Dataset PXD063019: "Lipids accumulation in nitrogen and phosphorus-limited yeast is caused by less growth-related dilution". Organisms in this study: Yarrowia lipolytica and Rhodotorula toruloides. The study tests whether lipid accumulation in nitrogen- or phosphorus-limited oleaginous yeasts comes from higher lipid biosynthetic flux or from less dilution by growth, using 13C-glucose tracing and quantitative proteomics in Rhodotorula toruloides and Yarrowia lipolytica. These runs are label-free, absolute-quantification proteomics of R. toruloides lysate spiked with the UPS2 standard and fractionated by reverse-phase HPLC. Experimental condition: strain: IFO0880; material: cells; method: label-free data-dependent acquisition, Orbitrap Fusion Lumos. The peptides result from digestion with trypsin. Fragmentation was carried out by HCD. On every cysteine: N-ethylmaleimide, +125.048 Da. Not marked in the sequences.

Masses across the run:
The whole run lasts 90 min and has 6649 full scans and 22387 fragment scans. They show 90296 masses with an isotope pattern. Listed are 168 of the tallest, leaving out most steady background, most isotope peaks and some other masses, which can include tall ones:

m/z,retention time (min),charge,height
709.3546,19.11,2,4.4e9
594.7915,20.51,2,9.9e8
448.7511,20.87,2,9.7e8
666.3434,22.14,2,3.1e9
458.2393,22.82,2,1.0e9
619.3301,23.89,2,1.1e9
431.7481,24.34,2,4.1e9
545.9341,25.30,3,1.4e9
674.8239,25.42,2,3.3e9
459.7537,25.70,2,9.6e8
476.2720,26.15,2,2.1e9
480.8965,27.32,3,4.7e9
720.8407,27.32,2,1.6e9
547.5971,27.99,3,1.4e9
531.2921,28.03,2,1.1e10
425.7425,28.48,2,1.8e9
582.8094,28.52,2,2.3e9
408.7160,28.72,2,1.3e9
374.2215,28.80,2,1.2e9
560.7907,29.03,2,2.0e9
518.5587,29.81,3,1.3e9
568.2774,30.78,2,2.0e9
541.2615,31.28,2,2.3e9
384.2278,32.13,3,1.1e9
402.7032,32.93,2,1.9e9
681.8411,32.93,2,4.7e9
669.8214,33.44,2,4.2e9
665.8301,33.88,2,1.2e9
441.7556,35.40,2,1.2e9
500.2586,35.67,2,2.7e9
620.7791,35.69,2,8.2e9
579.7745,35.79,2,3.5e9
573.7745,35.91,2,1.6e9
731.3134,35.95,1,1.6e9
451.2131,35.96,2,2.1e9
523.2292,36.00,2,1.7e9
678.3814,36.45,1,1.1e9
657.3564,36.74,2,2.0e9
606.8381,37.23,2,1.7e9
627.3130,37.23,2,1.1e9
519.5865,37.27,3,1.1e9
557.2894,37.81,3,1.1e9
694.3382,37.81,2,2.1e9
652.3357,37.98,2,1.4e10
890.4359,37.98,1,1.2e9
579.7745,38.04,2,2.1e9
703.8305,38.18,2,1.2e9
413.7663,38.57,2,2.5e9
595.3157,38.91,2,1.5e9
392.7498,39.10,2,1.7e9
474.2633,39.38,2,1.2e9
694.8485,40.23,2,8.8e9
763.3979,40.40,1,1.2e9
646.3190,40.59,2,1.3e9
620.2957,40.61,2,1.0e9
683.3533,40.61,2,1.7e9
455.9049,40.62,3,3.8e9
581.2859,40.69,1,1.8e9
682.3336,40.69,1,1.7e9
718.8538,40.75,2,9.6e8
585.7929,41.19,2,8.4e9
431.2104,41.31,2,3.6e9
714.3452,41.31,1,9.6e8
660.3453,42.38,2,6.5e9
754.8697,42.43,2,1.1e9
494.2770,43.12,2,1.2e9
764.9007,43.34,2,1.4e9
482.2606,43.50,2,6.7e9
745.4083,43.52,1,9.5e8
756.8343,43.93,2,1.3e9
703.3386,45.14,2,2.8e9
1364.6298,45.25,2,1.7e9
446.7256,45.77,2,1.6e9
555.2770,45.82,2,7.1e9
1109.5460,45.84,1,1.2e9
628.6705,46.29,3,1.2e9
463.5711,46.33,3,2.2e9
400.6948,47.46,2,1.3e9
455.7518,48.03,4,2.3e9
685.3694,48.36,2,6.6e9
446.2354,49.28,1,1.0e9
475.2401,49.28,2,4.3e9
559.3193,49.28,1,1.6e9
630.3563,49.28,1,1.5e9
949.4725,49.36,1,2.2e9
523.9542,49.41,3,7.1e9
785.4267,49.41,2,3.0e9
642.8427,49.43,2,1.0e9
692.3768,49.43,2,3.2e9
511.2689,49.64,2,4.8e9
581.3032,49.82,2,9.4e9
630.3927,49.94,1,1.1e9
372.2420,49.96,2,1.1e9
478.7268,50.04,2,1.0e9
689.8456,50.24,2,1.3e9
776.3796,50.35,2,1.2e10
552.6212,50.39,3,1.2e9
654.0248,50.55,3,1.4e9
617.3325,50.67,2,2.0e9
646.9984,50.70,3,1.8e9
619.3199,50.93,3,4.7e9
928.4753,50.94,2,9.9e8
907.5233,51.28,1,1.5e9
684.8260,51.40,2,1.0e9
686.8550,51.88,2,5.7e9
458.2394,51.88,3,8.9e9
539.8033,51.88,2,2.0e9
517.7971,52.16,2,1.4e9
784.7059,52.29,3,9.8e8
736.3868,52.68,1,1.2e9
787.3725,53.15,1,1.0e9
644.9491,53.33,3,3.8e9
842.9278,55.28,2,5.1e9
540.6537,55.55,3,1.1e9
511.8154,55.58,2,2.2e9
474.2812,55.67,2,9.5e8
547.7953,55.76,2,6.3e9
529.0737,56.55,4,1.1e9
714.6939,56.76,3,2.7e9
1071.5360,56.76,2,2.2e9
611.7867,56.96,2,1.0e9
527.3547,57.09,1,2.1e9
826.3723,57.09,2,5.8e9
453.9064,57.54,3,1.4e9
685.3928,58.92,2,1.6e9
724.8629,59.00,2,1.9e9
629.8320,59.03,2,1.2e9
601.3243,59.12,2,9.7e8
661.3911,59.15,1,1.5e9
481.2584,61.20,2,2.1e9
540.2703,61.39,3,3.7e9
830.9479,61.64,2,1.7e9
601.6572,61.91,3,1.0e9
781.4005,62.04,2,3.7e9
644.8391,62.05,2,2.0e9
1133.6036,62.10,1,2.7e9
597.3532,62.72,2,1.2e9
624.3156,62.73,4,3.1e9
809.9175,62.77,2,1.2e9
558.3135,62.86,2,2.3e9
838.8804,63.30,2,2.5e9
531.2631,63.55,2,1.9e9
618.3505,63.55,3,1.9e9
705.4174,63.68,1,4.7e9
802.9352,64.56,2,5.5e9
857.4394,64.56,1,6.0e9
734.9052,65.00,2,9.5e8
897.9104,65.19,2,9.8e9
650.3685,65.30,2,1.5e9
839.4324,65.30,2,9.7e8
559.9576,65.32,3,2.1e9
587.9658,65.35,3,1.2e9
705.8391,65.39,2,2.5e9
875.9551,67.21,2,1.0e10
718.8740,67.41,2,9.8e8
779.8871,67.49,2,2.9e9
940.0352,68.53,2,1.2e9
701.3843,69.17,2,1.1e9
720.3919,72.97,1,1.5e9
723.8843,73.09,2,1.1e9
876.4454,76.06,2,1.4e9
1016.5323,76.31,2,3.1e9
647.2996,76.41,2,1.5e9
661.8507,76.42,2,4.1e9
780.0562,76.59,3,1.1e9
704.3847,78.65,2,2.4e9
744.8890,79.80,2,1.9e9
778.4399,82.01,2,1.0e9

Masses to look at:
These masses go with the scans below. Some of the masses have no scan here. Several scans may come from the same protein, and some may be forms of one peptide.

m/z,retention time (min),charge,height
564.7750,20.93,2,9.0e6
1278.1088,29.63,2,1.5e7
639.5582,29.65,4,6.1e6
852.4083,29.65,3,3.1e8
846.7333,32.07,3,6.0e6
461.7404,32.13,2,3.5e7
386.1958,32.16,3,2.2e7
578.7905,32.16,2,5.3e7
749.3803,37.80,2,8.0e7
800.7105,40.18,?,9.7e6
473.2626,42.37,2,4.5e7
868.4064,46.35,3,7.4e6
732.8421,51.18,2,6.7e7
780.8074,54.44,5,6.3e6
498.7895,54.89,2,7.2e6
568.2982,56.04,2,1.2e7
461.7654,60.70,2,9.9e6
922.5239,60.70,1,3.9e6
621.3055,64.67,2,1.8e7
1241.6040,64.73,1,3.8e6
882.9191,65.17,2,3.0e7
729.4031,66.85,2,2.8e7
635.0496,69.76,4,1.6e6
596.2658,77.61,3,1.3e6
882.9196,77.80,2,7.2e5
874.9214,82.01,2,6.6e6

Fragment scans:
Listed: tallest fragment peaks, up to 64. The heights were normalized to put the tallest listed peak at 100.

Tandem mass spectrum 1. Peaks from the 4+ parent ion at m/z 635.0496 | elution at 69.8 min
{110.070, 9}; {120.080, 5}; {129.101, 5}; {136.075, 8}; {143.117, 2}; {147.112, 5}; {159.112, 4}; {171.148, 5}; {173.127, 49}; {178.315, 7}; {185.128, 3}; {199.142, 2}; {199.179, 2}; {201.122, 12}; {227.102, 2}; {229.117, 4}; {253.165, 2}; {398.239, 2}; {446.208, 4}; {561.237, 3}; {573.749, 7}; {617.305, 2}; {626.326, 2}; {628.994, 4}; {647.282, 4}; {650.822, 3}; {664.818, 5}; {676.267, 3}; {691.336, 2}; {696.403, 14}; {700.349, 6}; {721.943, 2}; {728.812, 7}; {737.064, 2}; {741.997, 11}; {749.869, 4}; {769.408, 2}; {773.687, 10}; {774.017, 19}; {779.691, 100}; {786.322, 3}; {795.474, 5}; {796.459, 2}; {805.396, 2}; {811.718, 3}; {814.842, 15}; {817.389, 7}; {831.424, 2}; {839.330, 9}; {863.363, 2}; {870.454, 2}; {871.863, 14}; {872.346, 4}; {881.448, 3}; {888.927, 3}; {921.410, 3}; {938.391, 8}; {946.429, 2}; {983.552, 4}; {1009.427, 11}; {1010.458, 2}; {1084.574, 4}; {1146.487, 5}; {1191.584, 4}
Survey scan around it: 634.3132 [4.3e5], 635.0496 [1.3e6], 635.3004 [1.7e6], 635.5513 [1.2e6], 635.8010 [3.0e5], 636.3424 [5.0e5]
Interpreted peaks: 147.112 y(1); 446.208 y(3); 561.237 y(4); 676.267 y(5); 839.330 y(6); 938.391 y(7); 1009.427 y(8); 1146.487 y(9); 573.749 y(9)^2+; 647.282 y(10)^2+; 728.812 y(11)^2+; 786.322 y(12)^2+; 814.842 y(13)^2+; 871.863 y(14)^2+; 741.997 y(18)^3+; 779.691 y(19)^3+; 817.389 y(20)^3+; 201.122 b(2); 696.403 b(6); 795.474 b(7); 398.239 b(7)^2+; 774.017 b(19)^3+; 129.101 y(1)-H2O; 173.127 a(2); 227.102 int. PE; 229.117 int. EV; 110.070 imm. H; 120.080 imm. F; 136.075 imm. Y
Peptide matches:
* SLLRPEVNGDYFHAVYDDCAK, 99%

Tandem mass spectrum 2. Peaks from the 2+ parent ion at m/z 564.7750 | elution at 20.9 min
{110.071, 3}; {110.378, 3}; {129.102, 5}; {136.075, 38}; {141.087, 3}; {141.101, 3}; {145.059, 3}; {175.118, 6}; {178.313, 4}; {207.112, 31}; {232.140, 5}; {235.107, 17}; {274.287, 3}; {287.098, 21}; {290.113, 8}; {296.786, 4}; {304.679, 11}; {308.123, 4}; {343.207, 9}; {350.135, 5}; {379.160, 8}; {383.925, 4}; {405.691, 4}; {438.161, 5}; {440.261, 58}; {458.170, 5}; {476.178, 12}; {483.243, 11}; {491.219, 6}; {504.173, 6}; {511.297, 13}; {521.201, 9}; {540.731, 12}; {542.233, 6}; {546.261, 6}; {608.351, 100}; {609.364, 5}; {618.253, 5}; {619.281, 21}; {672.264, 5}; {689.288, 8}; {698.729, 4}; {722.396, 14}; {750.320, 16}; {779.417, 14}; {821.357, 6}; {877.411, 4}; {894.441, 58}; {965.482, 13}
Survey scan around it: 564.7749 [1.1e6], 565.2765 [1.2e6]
Interpreted peaks: 175.118 y(1); 343.207 y(3); 440.261 y(4); 511.297 y(5); 608.351 y(6); 304.679 y(6)^2+; 722.396 y(7); 779.417 y(8); 894.441 y(9); 965.482 y(10); 483.243 y(10)^2+; 235.107 b(2); 350.135 b(3); 521.201 b(5); 618.253 b(6); 689.288 b(7); 877.411 y(9)-NH3; 504.173 b(5)-NH3; 672.264 b(7)-NH3; 207.112 a(2); 287.098 int. N(deam)GN; 136.075 imm. Y
Peptide matches:
* YAN(deam)GNPAPPAR, 99%

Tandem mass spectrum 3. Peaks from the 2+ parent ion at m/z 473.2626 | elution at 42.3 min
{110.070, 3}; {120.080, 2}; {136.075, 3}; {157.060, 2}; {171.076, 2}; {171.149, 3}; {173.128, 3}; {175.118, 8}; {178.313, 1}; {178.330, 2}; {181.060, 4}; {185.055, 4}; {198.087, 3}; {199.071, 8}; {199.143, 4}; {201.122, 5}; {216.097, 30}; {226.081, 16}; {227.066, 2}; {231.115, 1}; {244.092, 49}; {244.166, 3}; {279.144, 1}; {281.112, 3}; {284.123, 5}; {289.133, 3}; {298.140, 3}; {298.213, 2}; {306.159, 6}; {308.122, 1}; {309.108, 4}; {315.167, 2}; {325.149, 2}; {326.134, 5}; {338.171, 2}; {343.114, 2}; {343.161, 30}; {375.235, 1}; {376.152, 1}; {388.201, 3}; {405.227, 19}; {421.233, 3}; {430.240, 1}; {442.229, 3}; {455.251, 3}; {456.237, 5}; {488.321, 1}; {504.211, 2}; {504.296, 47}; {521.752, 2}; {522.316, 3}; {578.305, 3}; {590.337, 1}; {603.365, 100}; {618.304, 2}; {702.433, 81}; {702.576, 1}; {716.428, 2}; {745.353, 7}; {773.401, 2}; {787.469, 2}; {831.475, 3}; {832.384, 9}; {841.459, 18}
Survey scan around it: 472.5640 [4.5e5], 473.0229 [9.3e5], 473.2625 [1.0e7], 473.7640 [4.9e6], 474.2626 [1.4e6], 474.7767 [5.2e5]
Interpreted peaks: 175.118 y(1); 306.159 y(2); 405.227 y(3); 504.296 y(4); 603.365 y(5); 702.433 y(6); 831.475 y(7); 244.092 b(2); 343.161 b(3); 442.229 b(4); 289.133 y(2)-NH3; 388.201 y(3)-NH3; 226.081 b(2)-H2O; 227.066 b(2)-NH3; 325.149 b(3)-H2O; 326.134 b(3)-NH3; 216.097 a(2); 315.167 a(3); 171.149 int. VV-CO; 199.143 int. VV; 231.115 int. VM; 298.213 int. VVV
Peptide matches:
* NEVVVVMR, 99%

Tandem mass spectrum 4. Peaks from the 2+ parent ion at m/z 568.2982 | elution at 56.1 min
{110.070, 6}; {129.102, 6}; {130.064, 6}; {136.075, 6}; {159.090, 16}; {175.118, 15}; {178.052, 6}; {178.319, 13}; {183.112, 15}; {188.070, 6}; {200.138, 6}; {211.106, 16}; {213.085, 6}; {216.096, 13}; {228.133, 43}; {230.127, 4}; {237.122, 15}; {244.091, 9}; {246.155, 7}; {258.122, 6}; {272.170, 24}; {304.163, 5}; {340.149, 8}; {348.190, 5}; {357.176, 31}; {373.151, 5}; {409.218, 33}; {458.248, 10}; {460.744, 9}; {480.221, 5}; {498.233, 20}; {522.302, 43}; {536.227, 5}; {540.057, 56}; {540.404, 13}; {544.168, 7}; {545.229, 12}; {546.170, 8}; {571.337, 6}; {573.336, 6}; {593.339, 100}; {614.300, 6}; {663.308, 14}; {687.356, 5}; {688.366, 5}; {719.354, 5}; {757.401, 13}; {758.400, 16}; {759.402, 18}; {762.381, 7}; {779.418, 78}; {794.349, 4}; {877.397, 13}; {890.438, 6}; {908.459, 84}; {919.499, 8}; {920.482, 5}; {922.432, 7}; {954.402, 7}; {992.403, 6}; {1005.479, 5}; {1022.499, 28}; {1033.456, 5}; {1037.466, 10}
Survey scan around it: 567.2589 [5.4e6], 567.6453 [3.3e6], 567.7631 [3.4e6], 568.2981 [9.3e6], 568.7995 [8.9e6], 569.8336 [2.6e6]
Interpreted peaks: 175.118 y(1); 246.155 y(2); 409.218 y(3); 522.302 y(4); 593.339 y(5); 779.418 y(6); 908.459 y(7); 1022.499 y(8); 228.133 b(2); 357.176 b(3); 890.438 b(7); 1005.479 y(8)-NH3; 211.106 b(2)-NH3; 340.149 b(3)-NH3; 200.138 a(2); 216.096 int. NE-CO; 230.127 int. WA-CO; 244.091 int. NE; 258.122 int. WA; 348.190 int. AIY; 136.075 imm. Y; 159.090 imm. W
Peptide matches:
* LNEWAIYAR, 99%

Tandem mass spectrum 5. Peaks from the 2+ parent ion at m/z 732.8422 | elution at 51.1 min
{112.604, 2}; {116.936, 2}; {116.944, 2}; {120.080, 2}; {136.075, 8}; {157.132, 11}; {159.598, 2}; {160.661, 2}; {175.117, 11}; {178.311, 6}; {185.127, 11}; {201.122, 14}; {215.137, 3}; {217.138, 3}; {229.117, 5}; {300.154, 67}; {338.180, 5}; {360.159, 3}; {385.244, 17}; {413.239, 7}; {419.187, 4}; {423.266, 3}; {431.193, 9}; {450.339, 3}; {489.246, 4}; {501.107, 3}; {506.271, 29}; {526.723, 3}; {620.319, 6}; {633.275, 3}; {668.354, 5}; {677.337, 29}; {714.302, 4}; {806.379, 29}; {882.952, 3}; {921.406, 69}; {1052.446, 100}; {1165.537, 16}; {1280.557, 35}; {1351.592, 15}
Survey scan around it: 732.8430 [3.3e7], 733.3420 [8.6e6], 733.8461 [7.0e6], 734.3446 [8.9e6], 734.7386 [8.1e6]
Interpreted peaks: 175.117 y(1); 338.180 y(2); 506.271 y(4); 620.319 y(5); 677.337 y(6); 806.379 y(7); 921.406 y(8); 1052.446 y(9); 526.723 y(9)^2+; 1165.537 y(10); 1280.557 y(11); 1351.592 y(12); 185.127 b(2); 300.154 b(3); 413.239 b(4); 489.246 y(4)-NH3; 157.132 a(2); 385.244 a(4); 201.122 int. DI-CO; 229.117 int. DI; 360.159 int. DIM; 431.193 int. ADIM; 136.075 imm. Y
Peptide matches:
* IADIMDEGNPAYR, 99%

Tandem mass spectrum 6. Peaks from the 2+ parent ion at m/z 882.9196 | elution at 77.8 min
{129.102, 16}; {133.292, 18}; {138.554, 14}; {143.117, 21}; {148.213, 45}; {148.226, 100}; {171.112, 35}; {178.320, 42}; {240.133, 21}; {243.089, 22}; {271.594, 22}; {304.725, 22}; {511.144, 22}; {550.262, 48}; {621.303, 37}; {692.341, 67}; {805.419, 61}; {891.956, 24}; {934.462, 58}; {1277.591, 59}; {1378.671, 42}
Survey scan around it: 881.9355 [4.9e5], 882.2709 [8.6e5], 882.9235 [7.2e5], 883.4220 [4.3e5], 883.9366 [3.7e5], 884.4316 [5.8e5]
Interpreted peaks: 550.262 y(4); 621.303 y(5); 692.341 y(6); 805.419 y(7); 934.462 y(8); 1277.591 y(11); 1378.671 y(12); 171.112 b(2); 240.133 b(3)-H2O; 143.117 a(2)
Peptide matches:
* AVSETDDLELAALM(ox)DR, 99%

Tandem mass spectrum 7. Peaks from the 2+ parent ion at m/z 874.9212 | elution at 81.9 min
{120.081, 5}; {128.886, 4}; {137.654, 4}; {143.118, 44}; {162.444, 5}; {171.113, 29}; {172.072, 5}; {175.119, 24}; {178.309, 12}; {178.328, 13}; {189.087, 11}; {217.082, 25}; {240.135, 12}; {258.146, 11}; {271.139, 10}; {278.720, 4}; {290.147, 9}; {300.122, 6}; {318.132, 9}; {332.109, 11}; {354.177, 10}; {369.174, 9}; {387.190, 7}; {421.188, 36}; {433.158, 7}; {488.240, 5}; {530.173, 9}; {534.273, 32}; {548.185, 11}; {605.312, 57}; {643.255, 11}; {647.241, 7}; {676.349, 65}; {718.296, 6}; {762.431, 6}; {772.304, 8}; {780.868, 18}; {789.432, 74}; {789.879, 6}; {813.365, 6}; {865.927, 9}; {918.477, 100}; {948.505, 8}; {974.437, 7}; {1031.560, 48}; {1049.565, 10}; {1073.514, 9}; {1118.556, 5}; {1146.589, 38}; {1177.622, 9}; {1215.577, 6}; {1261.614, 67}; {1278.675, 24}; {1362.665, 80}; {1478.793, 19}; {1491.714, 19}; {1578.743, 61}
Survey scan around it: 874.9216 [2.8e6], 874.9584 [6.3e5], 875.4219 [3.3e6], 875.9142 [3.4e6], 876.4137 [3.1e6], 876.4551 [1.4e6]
Against scan 6, this peptide measures about 16.00 Da lighter. Recurring here: that scan's b(2). Shifted by that mass: scan 6's y(4) to 534.273, y(5) to 605.312, y(6) to 676.349, y(7) to 789.432, y(8) to 918.477.
Interpreted peaks: 175.119 y(1); 290.147 y(2); 421.188 y(3); 534.273 y(4); 605.312 y(5); 676.349 y(6); 789.432 y(7); 918.477 y(8); 1031.560 y(9); 1146.589 y(10); 1261.614 y(11); 1362.665 y(12); 1491.714 y(13); 1578.743 y(14); 789.879 y(14)^2+; 171.113 b(2); 258.146 b(3); 387.190 b(4); 488.240 b(5); 718.296 b(7); 1073.514 b(10); 1215.577 b(12); 780.868 y(14)-H2O^2+; 240.135 b(3)-H2O; 813.365 b(8)-H2O; 143.118 a(2); 865.927 parent-H2O^2+; 189.087 int. SE-CO; 217.082 int. SE; 300.122 int. SET-H2O; 318.132 int. SET; 332.109 int. TDD; 433.158 int. SETD
Peptide matches:
* AVSETDDLELAALMDR, 99%

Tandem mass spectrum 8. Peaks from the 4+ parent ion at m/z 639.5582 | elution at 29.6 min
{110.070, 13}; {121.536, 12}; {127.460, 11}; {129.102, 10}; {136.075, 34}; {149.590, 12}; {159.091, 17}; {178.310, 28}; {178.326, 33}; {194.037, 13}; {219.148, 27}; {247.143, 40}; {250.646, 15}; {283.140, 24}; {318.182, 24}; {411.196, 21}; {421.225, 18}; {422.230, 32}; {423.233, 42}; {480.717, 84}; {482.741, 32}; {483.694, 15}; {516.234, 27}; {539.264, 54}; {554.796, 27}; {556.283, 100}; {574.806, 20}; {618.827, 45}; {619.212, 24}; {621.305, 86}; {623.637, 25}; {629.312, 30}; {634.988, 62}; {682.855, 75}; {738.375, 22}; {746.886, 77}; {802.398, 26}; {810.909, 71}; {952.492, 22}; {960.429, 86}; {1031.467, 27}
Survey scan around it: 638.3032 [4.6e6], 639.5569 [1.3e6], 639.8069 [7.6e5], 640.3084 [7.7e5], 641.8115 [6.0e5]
Interpreted peaks: 952.492 y(8); 554.796 y(9)^2+; 618.827 y(10)^2+; 682.855 y(11)^2+; 746.886 y(12)^2+; 810.909 y(13)^2+; 634.988 y(16)^3+; 738.375 y(12)-NH3^2+; 802.398 y(13)-NH3^2+; 283.140 int. PGQ; 411.196 int. PGQQ; 136.075 imm. Y
Peptide matches:
* YNNGGFPGQQQQQRPPQQPETR, 90%

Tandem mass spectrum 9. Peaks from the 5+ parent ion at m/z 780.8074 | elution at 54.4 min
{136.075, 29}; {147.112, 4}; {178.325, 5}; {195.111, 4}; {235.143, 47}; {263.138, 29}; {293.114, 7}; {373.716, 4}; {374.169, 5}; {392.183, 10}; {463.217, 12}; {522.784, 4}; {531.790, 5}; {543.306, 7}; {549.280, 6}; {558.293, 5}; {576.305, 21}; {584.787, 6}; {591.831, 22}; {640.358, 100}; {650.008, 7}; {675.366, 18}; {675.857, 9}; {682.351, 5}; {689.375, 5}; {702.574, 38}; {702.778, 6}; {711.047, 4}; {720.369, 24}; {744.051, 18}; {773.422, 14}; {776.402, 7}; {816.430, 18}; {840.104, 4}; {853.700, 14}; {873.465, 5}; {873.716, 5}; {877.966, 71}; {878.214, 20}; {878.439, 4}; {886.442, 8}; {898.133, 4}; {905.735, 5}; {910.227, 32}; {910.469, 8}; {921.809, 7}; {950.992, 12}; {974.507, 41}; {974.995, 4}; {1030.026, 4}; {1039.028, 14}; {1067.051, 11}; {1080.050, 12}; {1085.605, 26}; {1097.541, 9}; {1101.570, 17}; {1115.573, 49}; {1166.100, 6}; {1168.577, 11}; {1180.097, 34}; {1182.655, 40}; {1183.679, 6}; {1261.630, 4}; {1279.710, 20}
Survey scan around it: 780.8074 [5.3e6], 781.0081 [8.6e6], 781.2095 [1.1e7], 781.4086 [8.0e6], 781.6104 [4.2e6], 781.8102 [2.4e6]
Interpreted peaks: 147.112 y(1); 773.422 y(7); 1085.605 y(10); 543.306 y(10)^2+; 1182.655 y(11); 591.831 y(11)^2+; 1279.710 y(12); 640.358 y(12)^2+; 974.507 y(19)^2+; 650.008 y(19)^3+; 816.430 y(23)^3+; 840.104 y(24)^3+; 898.133 y(26)^3+; 921.809 y(27)^3+; 702.574 y(34)^5+; 263.138 b(2); 392.183 b(3); 374.169 b(3)-H2O; 235.143 a(2); 195.111 int. PP; 293.114 int. YE; 136.075 imm. Y; 702.778 y(34)^5+ isotope
Peptide matches:
* VYEPPVRQPAASSAPFVRPSSDPNAPPPSKPPTMSLK, 90%

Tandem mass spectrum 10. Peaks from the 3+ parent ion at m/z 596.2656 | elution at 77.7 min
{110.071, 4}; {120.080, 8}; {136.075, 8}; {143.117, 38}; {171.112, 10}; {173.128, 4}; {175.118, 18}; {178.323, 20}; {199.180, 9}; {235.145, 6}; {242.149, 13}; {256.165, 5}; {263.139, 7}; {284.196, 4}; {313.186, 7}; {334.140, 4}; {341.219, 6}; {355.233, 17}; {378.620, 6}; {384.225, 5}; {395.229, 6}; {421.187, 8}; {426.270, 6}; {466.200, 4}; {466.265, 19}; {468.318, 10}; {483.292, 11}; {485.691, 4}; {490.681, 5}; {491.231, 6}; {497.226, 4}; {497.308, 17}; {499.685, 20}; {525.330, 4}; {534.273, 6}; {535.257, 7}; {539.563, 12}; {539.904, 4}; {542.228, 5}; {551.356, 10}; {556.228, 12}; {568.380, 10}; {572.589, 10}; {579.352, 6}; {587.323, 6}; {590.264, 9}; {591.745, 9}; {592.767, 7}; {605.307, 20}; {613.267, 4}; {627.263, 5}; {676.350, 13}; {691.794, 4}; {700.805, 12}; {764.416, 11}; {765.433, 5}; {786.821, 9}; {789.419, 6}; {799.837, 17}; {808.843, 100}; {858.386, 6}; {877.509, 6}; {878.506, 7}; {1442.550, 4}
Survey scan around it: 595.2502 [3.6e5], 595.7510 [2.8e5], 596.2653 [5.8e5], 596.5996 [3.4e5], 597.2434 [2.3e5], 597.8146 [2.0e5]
Against scan 7, the neutral mass is about 37.95 Da heavier. Shared peaks include that scan's b(2), y(1), y(3), y(4), y(5), y(6) and y(7). Moved by the same mass, divided by the ion's charge: that scan's y(14)^2+ to 808.843.
Interpreted peaks: 175.118 y(1); 421.187 y(3); 534.273 y(4); 605.307 y(5); 676.350 y(6); 789.419 y(7); 535.257 y(9)^2+; 592.767 y(10)^2+; 700.805 y(12)^2+; 808.843 y(14)^2+; 539.563 y(14)^3+; 858.386 y(15)^2+; 572.589 y(15)^3+; 171.112 b(2); 691.794 y(12)-H2O^2+; 799.837 y(14)-H2O^2+; 143.117 a(2); 590.264 parent-H2O^3+; 256.165 int. LAA
Peptide matches:
* AVSETDDLELAALMDR plus a calcium ion in place of two protons (+37.947 Da), site not determined, 90%

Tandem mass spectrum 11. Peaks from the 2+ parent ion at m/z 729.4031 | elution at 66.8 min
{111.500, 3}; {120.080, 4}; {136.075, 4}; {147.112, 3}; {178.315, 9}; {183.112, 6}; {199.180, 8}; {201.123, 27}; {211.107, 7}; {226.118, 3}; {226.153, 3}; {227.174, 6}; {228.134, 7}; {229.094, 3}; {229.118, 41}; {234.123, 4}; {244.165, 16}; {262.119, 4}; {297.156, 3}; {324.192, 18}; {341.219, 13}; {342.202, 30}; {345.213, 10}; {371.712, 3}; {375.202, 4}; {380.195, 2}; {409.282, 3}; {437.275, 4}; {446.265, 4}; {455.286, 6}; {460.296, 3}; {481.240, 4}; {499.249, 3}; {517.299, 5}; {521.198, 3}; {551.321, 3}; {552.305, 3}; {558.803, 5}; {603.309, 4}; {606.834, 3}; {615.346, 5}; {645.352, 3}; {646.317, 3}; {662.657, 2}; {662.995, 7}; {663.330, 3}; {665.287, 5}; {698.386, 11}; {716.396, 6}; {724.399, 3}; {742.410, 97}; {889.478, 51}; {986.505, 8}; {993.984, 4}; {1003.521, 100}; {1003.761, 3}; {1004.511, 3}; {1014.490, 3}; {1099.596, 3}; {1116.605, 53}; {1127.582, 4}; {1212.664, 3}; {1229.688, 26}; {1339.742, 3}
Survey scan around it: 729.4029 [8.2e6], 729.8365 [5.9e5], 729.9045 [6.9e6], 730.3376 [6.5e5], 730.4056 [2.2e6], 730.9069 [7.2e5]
Interpreted peaks: 147.112 y(1); 244.165 y(2); 345.213 y(3); 446.265 y(4); 517.299 y(5); 645.352 y(6); 742.410 y(7); 371.712 y(7)^2+; 889.478 y(8); 1003.521 y(9); 1116.605 y(10); 558.803 y(10)^2+; 1229.688 y(11); 615.346 y(11)^2+; 229.118 b(2); 342.202 b(3); 455.286 b(4); 716.396 b(6); 226.153 y(2)-H2O; 724.399 y(7)-H2O; 1212.664 y(11)-NH3; 606.834 y(11)-NH3^2+; 211.107 b(2)-H2O; 324.192 b(3)-H2O; 437.275 b(4)-H2O; 551.321 b(5)-H2O; 552.305 b(5)-NH3; 698.386 b(6)-H2O; 201.123 a(2); 199.180 int. LL-CO; 226.118 int. PQ; 227.174 int. LL; 228.134 int. LN; 234.123 int. NF-CO; 262.119 int. NF; 297.156 int. PQA; 341.219 int. LLN; 375.202 int. LNF; 499.249 int. PQATT; 120.080 imm. F
Peptide matches:
* EVLLNFPQATTPK, 99%

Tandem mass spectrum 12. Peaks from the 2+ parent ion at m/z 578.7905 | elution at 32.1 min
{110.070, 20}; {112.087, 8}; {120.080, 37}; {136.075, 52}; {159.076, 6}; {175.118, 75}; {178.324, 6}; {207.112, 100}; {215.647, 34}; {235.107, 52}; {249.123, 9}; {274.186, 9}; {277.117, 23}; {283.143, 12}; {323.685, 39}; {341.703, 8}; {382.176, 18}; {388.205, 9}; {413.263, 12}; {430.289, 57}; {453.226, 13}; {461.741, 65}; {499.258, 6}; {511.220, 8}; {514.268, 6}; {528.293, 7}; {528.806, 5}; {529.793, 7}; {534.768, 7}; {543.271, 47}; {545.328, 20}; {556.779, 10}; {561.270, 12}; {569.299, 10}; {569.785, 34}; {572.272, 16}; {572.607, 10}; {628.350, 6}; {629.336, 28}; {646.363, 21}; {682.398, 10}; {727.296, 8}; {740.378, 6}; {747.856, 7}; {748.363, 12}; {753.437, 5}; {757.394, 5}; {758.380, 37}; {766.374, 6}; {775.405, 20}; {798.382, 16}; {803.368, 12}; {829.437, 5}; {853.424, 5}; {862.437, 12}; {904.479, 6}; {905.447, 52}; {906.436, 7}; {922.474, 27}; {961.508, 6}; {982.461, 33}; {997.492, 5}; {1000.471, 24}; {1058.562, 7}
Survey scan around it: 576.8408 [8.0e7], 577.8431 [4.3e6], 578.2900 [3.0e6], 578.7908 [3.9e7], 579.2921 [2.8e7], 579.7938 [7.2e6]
Interpreted peaks: 175.118 y(1); 430.289 y(3); 646.363 y(5); 323.685 y(5)^2+; 775.405 y(6); 388.205 y(6)^2+; 922.474 y(7); 461.741 y(7)^2+; 543.271 y(8)^2+; 235.107 b(2); 382.176 b(3); 511.220 b(4); 727.296 b(6); 982.461 b(8); 413.263 y(3)-NH3; 528.293 y(4)-NH3; 628.350 y(5)-H2O; 629.336 y(5)-NH3; 757.394 y(6)-H2O; 758.380 y(6)-NH3; 905.447 y(7)-NH3; 453.226 y(7)-NH3^2+; 207.112 a(2); 569.785 parent-H2O^2+; 249.123 int. FE-CO; 277.117 int. FE; 112.087 imm. R-NH3; 120.080 imm. F; 136.075 imm. Y
Peptide matches:
* AYFETDVRR, 99%

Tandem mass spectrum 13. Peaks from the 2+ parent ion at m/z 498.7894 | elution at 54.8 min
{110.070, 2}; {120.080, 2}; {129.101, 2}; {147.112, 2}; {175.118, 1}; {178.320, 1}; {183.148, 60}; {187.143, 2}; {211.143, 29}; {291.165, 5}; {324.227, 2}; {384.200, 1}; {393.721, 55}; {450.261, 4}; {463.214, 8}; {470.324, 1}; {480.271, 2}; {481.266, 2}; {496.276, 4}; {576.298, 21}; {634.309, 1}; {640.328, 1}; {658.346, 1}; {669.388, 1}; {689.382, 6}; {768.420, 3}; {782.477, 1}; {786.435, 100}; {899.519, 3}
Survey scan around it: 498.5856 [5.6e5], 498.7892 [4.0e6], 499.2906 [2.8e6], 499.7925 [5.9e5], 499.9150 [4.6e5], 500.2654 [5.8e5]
Interpreted peaks: 147.112 y(1); 291.165 y(3); 463.214 y(5); 576.298 y(6); 689.382 y(7); 786.435 y(8); 393.721 y(8)^2+; 899.519 y(9); 450.261 y(9)^2+; 211.143 b(2); 129.101 y(1)-H2O; 768.420 y(8)-H2O; 183.148 a(2); 324.227 int. LPI; 496.276 int. PIIGD
Peptide matches:
* PLPIIGDGSK, 99%

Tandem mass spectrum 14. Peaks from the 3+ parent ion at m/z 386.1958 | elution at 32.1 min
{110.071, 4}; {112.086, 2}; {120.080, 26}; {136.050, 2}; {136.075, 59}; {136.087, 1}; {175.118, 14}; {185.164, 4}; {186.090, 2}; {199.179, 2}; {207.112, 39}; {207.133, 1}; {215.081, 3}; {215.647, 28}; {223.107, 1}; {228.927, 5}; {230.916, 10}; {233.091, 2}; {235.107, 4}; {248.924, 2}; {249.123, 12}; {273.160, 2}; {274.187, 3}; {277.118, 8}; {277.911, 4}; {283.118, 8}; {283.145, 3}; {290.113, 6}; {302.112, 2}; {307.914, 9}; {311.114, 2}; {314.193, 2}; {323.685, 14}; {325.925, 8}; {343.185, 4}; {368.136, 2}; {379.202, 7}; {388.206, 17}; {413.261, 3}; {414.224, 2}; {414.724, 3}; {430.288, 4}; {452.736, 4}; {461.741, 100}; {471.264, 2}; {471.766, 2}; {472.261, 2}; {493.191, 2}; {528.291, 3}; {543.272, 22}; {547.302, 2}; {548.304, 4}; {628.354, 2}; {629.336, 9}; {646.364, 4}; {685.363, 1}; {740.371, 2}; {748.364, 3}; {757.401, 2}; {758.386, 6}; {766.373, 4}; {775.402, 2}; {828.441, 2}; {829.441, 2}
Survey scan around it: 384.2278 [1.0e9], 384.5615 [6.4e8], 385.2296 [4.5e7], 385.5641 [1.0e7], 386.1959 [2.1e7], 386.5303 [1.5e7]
The same neutral mass as scan 12, at another charge and at about the same time. The peaks in common include scan 12's y(1), y(3), y(5), y(5)^2+, y(6), y(6)^2+, y(7)^2+ and y(8)^2+.
Interpreted peaks: 175.118 y(1); 430.288 y(3); 215.647 y(3)^2+; 273.160 y(4)^2+; 646.364 y(5); 323.685 y(5)^2+; 775.402 y(6); 388.206 y(6)^2+; 461.741 y(7)^2+; 543.272 y(8)^2+; 235.107 b(2); 314.193 y(2)-NH3; 413.261 y(3)-NH3; 207.133 y(3)-NH3^2+; 528.291 y(4)-NH3; 628.354 y(5)-H2O; 629.336 y(5)-NH3; 757.401 y(6)-H2O; 758.386 y(6)-NH3; 379.202 y(6)-H2O^2+; 452.736 y(7)-H2O^2+; 207.112 a(2); 249.123 int. FE-CO; 277.118 int. FE; 493.191 int. FETD; 112.086 imm. R-NH3; 120.080 imm. F; 136.075 imm. Y
Peptide matches:
* AYFETDVRR, 99%

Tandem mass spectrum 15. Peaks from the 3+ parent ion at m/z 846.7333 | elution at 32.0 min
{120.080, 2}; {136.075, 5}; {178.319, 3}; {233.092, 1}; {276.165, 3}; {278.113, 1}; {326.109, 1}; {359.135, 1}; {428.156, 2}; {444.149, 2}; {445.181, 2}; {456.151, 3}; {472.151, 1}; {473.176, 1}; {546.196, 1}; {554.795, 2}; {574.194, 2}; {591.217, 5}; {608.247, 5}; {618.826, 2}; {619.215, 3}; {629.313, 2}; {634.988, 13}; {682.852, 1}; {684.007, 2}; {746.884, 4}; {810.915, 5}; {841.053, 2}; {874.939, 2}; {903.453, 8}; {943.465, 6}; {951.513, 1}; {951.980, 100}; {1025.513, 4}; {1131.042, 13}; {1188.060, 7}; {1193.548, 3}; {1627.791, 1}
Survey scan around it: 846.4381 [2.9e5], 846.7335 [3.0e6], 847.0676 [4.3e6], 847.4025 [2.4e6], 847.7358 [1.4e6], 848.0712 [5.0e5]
Relative to scan 8, the neutral mass is about 17.03 Da lighter. Recurring here: that scan's y(9)^2+, y(10)^2+, y(11)^2+, y(12)^2+ and y(13)^2+.
Interpreted peaks: 276.165 y(2); 554.795 y(9)^2+; 618.826 y(10)^2+; 682.852 y(11)^2+; 746.884 y(12)^2+; 810.915 y(13)^2+; 874.939 y(14)^2+; 903.453 y(15)^2+; 951.980 y(16)^2+; 1025.513 y(17)^2+; 1131.042 y(20)^2+; 1188.060 y(21)^2+; 278.113 b(2); 943.465 y(16)-NH3^2+; 472.151 b(5)-NH3; 619.215 b(6)-NH3; 841.053 parent-NH3^3+; 326.109 int. NN(-nh3)GG; 359.135 int. N(-nh3)GGF; 120.080 imm. F; 136.075 imm. Y
Peptide matches:
* YNN(-nh3)GGFPGQQQQQRPPQQPETR, 70%

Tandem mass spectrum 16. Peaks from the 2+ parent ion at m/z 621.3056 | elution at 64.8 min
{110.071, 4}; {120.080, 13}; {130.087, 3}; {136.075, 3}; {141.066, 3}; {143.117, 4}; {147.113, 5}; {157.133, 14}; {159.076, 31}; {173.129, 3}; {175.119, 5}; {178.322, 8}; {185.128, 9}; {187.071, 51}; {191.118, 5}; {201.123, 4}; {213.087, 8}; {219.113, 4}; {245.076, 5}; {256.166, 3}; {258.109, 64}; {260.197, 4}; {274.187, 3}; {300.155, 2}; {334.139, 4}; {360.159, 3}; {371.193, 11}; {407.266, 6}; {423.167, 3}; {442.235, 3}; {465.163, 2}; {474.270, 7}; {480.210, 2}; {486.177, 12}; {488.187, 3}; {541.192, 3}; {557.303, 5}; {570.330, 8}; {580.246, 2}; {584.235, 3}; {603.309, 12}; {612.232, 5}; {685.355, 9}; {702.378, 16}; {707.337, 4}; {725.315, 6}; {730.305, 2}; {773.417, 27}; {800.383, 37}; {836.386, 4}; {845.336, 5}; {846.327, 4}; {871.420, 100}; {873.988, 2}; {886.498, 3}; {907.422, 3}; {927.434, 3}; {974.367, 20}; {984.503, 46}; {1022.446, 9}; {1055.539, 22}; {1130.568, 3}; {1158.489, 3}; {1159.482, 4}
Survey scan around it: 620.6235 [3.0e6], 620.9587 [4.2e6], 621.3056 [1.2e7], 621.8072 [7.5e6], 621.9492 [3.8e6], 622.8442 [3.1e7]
Interpreted peaks: 147.113 y(1); 260.197 y(2); 407.266 y(3); 570.330 y(4); 685.355 y(5); 800.383 y(6); 871.420 y(7); 984.503 y(8); 1055.539 y(9); 187.071 b(2); 258.109 b(3); 371.193 b(4); 442.235 b(5); 130.087 y(1)-NH3; 159.076 a(2); 157.133 int. AL-CO; 185.128 int. AL; 256.166 int. AAL; 300.155 int. LAD; 465.163 int. ADDY; 541.192 int. DDYF; 120.080 imm. F; 136.075 imm. Y
Peptide matches:
* DAALADDYFIK, 99%
Likely interfering peptide: HSM(ox)NPFDEIAVEEAVR (3+, m/z 620.62): 175.119 y(1); 274.187 y(2); 474.270 y(4); 486.177 b(4); 603.309 y(5); 702.378 y(6); 773.417 y(7); 886.498 y(8); 974.367 b(8); 1130.568 y(10); 1158.489 b(10)

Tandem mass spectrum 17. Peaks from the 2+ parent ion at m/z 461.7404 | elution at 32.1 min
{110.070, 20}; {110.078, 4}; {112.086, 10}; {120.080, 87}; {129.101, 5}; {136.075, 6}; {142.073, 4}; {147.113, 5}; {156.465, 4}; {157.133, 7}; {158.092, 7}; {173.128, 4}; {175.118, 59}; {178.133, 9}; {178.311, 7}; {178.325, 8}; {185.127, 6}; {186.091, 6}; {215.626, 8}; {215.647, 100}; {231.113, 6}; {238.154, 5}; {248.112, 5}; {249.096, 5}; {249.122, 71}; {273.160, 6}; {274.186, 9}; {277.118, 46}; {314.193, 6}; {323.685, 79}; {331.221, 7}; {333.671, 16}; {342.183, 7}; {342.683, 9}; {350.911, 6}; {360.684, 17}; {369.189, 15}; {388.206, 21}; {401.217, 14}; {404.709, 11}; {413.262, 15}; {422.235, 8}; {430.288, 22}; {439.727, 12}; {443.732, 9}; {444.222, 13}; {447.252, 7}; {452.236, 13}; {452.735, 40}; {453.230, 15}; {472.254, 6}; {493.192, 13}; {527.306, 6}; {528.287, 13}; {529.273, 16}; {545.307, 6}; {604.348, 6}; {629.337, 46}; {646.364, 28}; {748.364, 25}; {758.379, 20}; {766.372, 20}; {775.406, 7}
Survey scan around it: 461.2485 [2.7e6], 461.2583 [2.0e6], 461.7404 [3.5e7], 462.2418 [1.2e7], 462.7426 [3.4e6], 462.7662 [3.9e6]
Relative to scan 14, the neutral mass is about 234.10 Da lighter. The two peak together, so the shorter may have broken off the longer in the ion source. Shared peaks include scan 14's y(1), y(3), y(4)^2+, y(5), y(5)^2+, y(6) and y(6)^2+.
Interpreted peaks: 175.118 y(1); 331.221 y(2); 430.288 y(3); 545.307 y(4); 273.160 y(4)^2+; 646.364 y(5); 323.685 y(5)^2+; 775.406 y(6); 388.206 y(6)^2+; 277.118 b(2); 493.192 b(4); 748.364 b(6); 158.092 y(1)-NH3; 314.193 y(2)-NH3; 413.262 y(3)-NH3; 527.306 y(4)-H2O; 528.287 y(4)-NH3; 629.337 y(5)-NH3; 758.379 y(6)-NH3; 249.122 a(2); 452.735 parent-H2O^2+; 453.230 parent-NH3^2+; 472.254 int. TDVR; 112.086 imm. R-NH3; 120.080 imm. F
Peptide matches:
* FETDVRR, 99%

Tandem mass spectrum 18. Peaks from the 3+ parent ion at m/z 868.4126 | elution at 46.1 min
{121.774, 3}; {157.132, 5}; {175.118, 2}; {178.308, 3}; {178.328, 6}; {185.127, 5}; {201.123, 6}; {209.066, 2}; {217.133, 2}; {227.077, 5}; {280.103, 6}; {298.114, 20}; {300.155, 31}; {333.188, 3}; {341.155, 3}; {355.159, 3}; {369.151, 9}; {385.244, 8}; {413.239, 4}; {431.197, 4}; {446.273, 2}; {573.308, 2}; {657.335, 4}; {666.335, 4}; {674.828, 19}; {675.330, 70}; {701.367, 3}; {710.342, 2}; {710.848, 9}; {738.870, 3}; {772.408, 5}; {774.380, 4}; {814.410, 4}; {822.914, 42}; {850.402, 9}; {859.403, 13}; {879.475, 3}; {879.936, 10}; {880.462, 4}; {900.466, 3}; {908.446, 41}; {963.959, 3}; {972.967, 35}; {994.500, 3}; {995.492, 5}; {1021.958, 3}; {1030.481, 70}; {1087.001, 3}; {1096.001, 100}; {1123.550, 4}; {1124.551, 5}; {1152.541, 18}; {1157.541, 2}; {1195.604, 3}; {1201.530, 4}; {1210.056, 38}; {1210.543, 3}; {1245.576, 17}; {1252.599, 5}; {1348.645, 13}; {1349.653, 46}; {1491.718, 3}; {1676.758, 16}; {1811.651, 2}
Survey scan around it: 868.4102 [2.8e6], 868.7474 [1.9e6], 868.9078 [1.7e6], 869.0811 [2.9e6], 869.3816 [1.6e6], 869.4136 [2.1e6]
Compared with scan 5, this peptide measures about 1138.55 Da heavier. The peaks in common include that scan's b(2), b(3), b(4) and y(1). Shifted by that mass, divided by the ion's charge: scan 5's y(9)^2+ to 1096.001 (y(19)^2+ here).
Interpreted peaks: 175.118 y(1); 573.308 y(5); 701.367 y(6); 772.408 y(7); 900.466 y(8); 657.335 y(11)^2+; 738.870 y(12)^2+; 774.380 y(13)^2+; 822.914 y(14)^2+; 879.936 y(15)^2+; 908.446 y(16)^2+; 972.967 y(17)^2+; 1030.481 y(18)^2+; 1096.001 y(19)^2+; 1152.541 y(20)^2+; 1210.056 y(21)^2+; 1245.576 y(22)^2+; 185.127 b(2); 300.155 b(3); 413.239 b(4); 814.410 y(14)-NH3^2+; 963.959 y(17)-H2O^2+; 1021.958 y(18)-NH3^2+; 1087.001 y(19)-H2O^2+; 1201.530 y(21)-NH3^2+; 157.132 a(2); 385.244 a(4); 431.197 int. ADIM
Peptide matches:
* IADIMDEGNPAYREQQAQAQQAR, 99%

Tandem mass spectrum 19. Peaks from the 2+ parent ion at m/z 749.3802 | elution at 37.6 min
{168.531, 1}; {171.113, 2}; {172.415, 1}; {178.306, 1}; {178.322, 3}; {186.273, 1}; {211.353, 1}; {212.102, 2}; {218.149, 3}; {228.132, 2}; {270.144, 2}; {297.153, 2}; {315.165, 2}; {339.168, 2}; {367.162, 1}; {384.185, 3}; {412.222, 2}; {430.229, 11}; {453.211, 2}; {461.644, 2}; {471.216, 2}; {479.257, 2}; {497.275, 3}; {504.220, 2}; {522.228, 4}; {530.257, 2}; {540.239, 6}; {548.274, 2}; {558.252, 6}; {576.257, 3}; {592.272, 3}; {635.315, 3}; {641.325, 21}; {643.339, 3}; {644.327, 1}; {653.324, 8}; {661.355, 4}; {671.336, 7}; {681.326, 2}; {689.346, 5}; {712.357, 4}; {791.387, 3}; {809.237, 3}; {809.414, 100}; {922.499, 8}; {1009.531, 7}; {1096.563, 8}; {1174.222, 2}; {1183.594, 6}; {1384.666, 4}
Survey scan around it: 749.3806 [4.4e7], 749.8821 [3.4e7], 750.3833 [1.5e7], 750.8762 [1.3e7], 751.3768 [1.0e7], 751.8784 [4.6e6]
Interpreted peaks: 218.149 y(2); 430.229 y(4); 641.325 y(6); 712.357 y(7); 809.414 y(8); 922.499 y(9); 1009.531 y(10); 1096.563 y(11); 1183.594 y(12); 1384.666 y(15); 171.113 b(2); 228.132 b(3); 315.165 b(4); 576.257 b(7); 689.346 b(8); 412.222 y(4)-H2O; 297.153 b(4)-H2O; 384.185 b(5)-H2O; 471.216 b(6)-H2O; 558.252 b(7)-H2O; 671.336 b(8)-H2O; 661.355 a(8); 212.102 int. PN; 592.272 int. PAPNPD
Peptide matches:
* IGGSSSSIPAPNPDAK, 99%

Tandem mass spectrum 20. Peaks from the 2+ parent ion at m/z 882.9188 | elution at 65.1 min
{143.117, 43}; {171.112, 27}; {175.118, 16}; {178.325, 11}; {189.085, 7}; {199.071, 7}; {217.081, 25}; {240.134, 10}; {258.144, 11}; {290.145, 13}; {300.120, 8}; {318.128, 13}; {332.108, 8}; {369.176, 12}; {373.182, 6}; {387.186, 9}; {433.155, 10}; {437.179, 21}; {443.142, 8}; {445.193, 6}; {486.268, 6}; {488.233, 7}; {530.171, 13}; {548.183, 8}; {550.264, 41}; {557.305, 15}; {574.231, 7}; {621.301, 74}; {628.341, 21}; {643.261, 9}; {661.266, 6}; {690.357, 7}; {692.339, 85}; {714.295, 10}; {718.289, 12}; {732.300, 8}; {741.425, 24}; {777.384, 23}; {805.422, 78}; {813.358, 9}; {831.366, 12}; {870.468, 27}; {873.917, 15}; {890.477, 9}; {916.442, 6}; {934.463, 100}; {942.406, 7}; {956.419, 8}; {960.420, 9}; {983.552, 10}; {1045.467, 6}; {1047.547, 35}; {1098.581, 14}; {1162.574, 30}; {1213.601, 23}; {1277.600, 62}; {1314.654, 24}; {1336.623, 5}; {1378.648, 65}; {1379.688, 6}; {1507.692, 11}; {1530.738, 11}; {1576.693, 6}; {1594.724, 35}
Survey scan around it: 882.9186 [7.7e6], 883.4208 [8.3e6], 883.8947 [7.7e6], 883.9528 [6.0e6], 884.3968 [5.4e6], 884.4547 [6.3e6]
The same precursor as scan 6, but 13 min earlier. Shared peaks include that scan's b(2), y(4), y(5), y(6), y(7), y(8), y(11) and y(12).
Interpreted peaks: 175.118 y(1); 290.145 y(2); 437.179 y(3); 550.264 y(4); 621.301 y(5); 692.339 y(6); 805.422 y(7); 934.463 y(8); 1047.547 y(9); 1162.574 y(10); 1277.600 y(11); 1378.648 y(12); 1507.692 y(13); 1594.724 y(14); 171.112 b(2); 258.144 b(3); 387.186 b(4); 488.233 b(5); 718.289 b(7); 831.366 b(8); 960.420 b(9); 373.182 y(3)-CH4SO; 486.268 y(4)-CH4SO; 557.305 y(5)-CH4SO; 628.341 y(6)-CH4SO; 741.425 y(7)-CH4SO; 870.468 y(8)-CH4SO; 983.552 y(9)-CH4SO; 1098.581 y(10)-CH4SO; 1213.601 y(11)-CH4SO; 1314.654 y(12)-CH4SO; 240.134 b(3)-H2O; 369.176 b(4)-H2O; 813.358 b(8)-H2O; 942.406 b(9)-H2O; 143.117 a(2); 873.917 parent-H2O^2+; 189.085 int. SE-CO; 199.071 int. SE-H2O; 217.081 int. SE; 300.120 int. SET-H2O; 318.128 int. SET; 332.108 int. TDD; 433.155 int. SETD; 445.193 int. TDDL
Peptide matches:
* AVSETDDLELAALM(ox)DR, 99%

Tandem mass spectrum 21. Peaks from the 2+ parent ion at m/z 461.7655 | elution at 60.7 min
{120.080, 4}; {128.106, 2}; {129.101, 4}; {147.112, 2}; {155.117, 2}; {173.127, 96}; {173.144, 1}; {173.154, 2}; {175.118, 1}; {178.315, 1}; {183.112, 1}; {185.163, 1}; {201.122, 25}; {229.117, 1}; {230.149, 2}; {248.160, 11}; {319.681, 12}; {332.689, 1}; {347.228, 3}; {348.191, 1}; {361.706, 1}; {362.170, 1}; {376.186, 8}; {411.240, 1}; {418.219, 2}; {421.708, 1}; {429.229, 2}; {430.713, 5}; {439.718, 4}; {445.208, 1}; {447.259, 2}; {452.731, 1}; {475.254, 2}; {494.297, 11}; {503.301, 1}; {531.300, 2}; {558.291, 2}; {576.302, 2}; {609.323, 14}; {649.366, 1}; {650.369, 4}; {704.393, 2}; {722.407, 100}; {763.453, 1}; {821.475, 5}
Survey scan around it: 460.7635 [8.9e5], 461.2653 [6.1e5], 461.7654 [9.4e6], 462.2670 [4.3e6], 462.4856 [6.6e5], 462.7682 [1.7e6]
Interpreted peaks: 147.112 y(1); 248.160 y(2); 347.228 y(3); 494.297 y(4); 609.323 y(5); 722.407 y(6); 361.706 y(6)^2+; 821.475 y(7); 411.240 y(7)^2+; 201.122 b(2); 429.229 b(4); 576.302 b(5); 129.101 y(1)-H2O; 230.149 y(2)-H2O; 704.393 y(6)-H2O; 183.112 b(2)-H2O; 558.291 b(5)-H2O; 173.127 a(2); 229.117 int. LD; 348.191 int. FVT; 362.170 int. DFV; 376.186 int. LDF; 475.254 int. VLDF; 120.080 imm. F
Peptide matches:
* TVLDFVTK, 99%

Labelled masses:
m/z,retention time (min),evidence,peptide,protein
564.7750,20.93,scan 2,YAN(deam)GNPAPPAR,Protein kinase-like domain-containing protein (A0A0K3CIG7)
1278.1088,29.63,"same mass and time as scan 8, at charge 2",YNNGGFPGQQQQQRPPQQPETR,Eukaryotic peptide chain release factor GTP-binding subunit (A0A2T0A2M1)
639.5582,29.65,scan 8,YNNGGFPGQQQQQRPPQQPETR,Eukaryotic peptide chain release factor GTP-binding subunit (A0A2T0A2M1)
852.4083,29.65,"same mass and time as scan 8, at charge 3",YNNGGFPGQQQQQRPPQQPETR,Eukaryotic peptide chain release factor GTP-binding subunit (A0A2T0A2M1)
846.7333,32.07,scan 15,YNN(-nh3)GGFPGQQQQQRPPQQPETR (uncertain),"Eukaryotic peptide chain release factor GTP-binding subunit (A0A2T0A2M1), if the peptide is right"
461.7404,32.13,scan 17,FETDVRR,Eukaryotic peptide chain release factor GTP-binding subunit (A0A2T0A2M1)
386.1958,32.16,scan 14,AYFETDVRR,Eukaryotic peptide chain release factor GTP-binding subunit (A0A2T0A2M1)
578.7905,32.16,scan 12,AYFETDVRR,Eukaryotic peptide chain release factor GTP-binding subunit (A0A2T0A2M1)
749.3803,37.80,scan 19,IGGSSSSIPAPNPDAK,Eukaryotic peptide chain release factor GTP-binding subunit (A0A2T0A2M1)
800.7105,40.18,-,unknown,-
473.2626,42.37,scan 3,NEVVVVMR,Eukaryotic translation initiation factor 2 subunit alpha (A0A511KHB3)
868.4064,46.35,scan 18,IADIMDEGNPAYREQQAQAQQAR,Protein kinase-like domain-containing protein (A0A0K3CIG7)
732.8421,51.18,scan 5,IADIMDEGNPAYR,Protein kinase-like domain-containing protein (A0A0K3CIG7)
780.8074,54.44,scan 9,VYEPPVRQPAASSAPFVRPSSDPNAPPPSKPPTMSLK,Eukaryotic peptide chain release factor GTP-binding subunit (A0A2T0A2M1)
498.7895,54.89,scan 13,PLPIIGDGSK,Vacuolar import and degradation protein 21 (A0A0K3CKG9)
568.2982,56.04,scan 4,LNEWAIYAR,BY PROTMAP: gi|472588501|gb|EMS25973.1| glutamine synthetase [Rhodosporidium toruloides NP11] gi|647396293|emb|CDR38329.1| RHTO0S03e08306g1_1 [Rhodosporidium toruloides] (A0A0K3C755)
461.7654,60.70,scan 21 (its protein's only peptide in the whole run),TVLDFVTK,PHD-type domain-containing protein (A0A2T0ADP8) (rests on one peptide)
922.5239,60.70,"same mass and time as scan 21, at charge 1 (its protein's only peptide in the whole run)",TVLDFVTK,PHD-type domain-containing protein (A0A2T0ADP8) (rests on one peptide)
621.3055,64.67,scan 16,DAALADDYFIK,Citrate synthase (A0A0K3C642)
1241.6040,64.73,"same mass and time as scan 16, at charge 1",DAALADDYFIK,Citrate synthase (A0A0K3C642)
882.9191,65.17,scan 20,AVSETDDLELAALM(ox)DR,Eukaryotic translation initiation factor 2 subunit alpha (A0A511KHB3)
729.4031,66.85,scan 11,EVLLNFPQATTPK,Protein kinase-like domain-containing protein (A0A0K3CIG7)
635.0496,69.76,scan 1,SLLRPEVNGDYFHAVYDDCAK,BY PROTMAP: gi|472588501|gb|EMS25973.1| glutamine synthetase [Rhodosporidium toruloides NP11] gi|647396293|emb|CDR38329.1| RHTO0S03e08306g1_1 [Rhodosporidium toruloides] (A0A0K3C755)
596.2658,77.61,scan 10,AVSETDDLELAALMDR + a calcium ion in place of two protons (+37.947 Da) (site open),Eukaryotic translation initiation factor 2 subunit alpha (A0A511KHB3)
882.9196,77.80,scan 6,AVSETDDLELAALM(ox)DR,Eukaryotic translation initiation factor 2 subunit alpha (A0A511KHB3)
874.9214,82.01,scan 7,AVSETDDLELAALMDR,Eukaryotic translation initiation factor 2 subunit alpha (A0A511KHB3)

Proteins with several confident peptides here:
- Scans 1 and 4: 2 peptides of BY PROTMAP: gi|472588501|gb|EMS25973.1| glutamine synthetase [Rhodosporidium toruloides NP11] gi|647396293|emb|CDR38329.1| RHTO0S03e08306g1_1 [Rhodosporidium toruloides] (FGENESH: predicted gene_1.524, A0A0K3C755). These scans cover residues 175-195 and 456-464 of its 478 residues.
- Scans 2, 5, 11 and 18: 4 peptides of Protein kinase-like domain-containing protein (FGENESH: predicted gene_8.143, A0A0K3CIG7). These scans cover residues 10-20, 459-471 and 526-548 of its 554 residues.
- Scans 3, 6, 7, 10 and 20: 2 peptides of Eukaryotic translation initiation factor 2 subunit alpha (Rt10032_c07g3332, A0A511KHB3). These scans cover residues 63-70 and 266-281 of its 298 residues.
- Scans 8, 9, 12, 14, 17 and 19: 5 peptides of Eukaryotic peptide chain release factor GTP-binding subunit (AAT19DRAFT_9598, A0A2T0A2M1). These scans cover residues 91-165 and 353-361 of its 724 residues. Scan 15 may belong here too.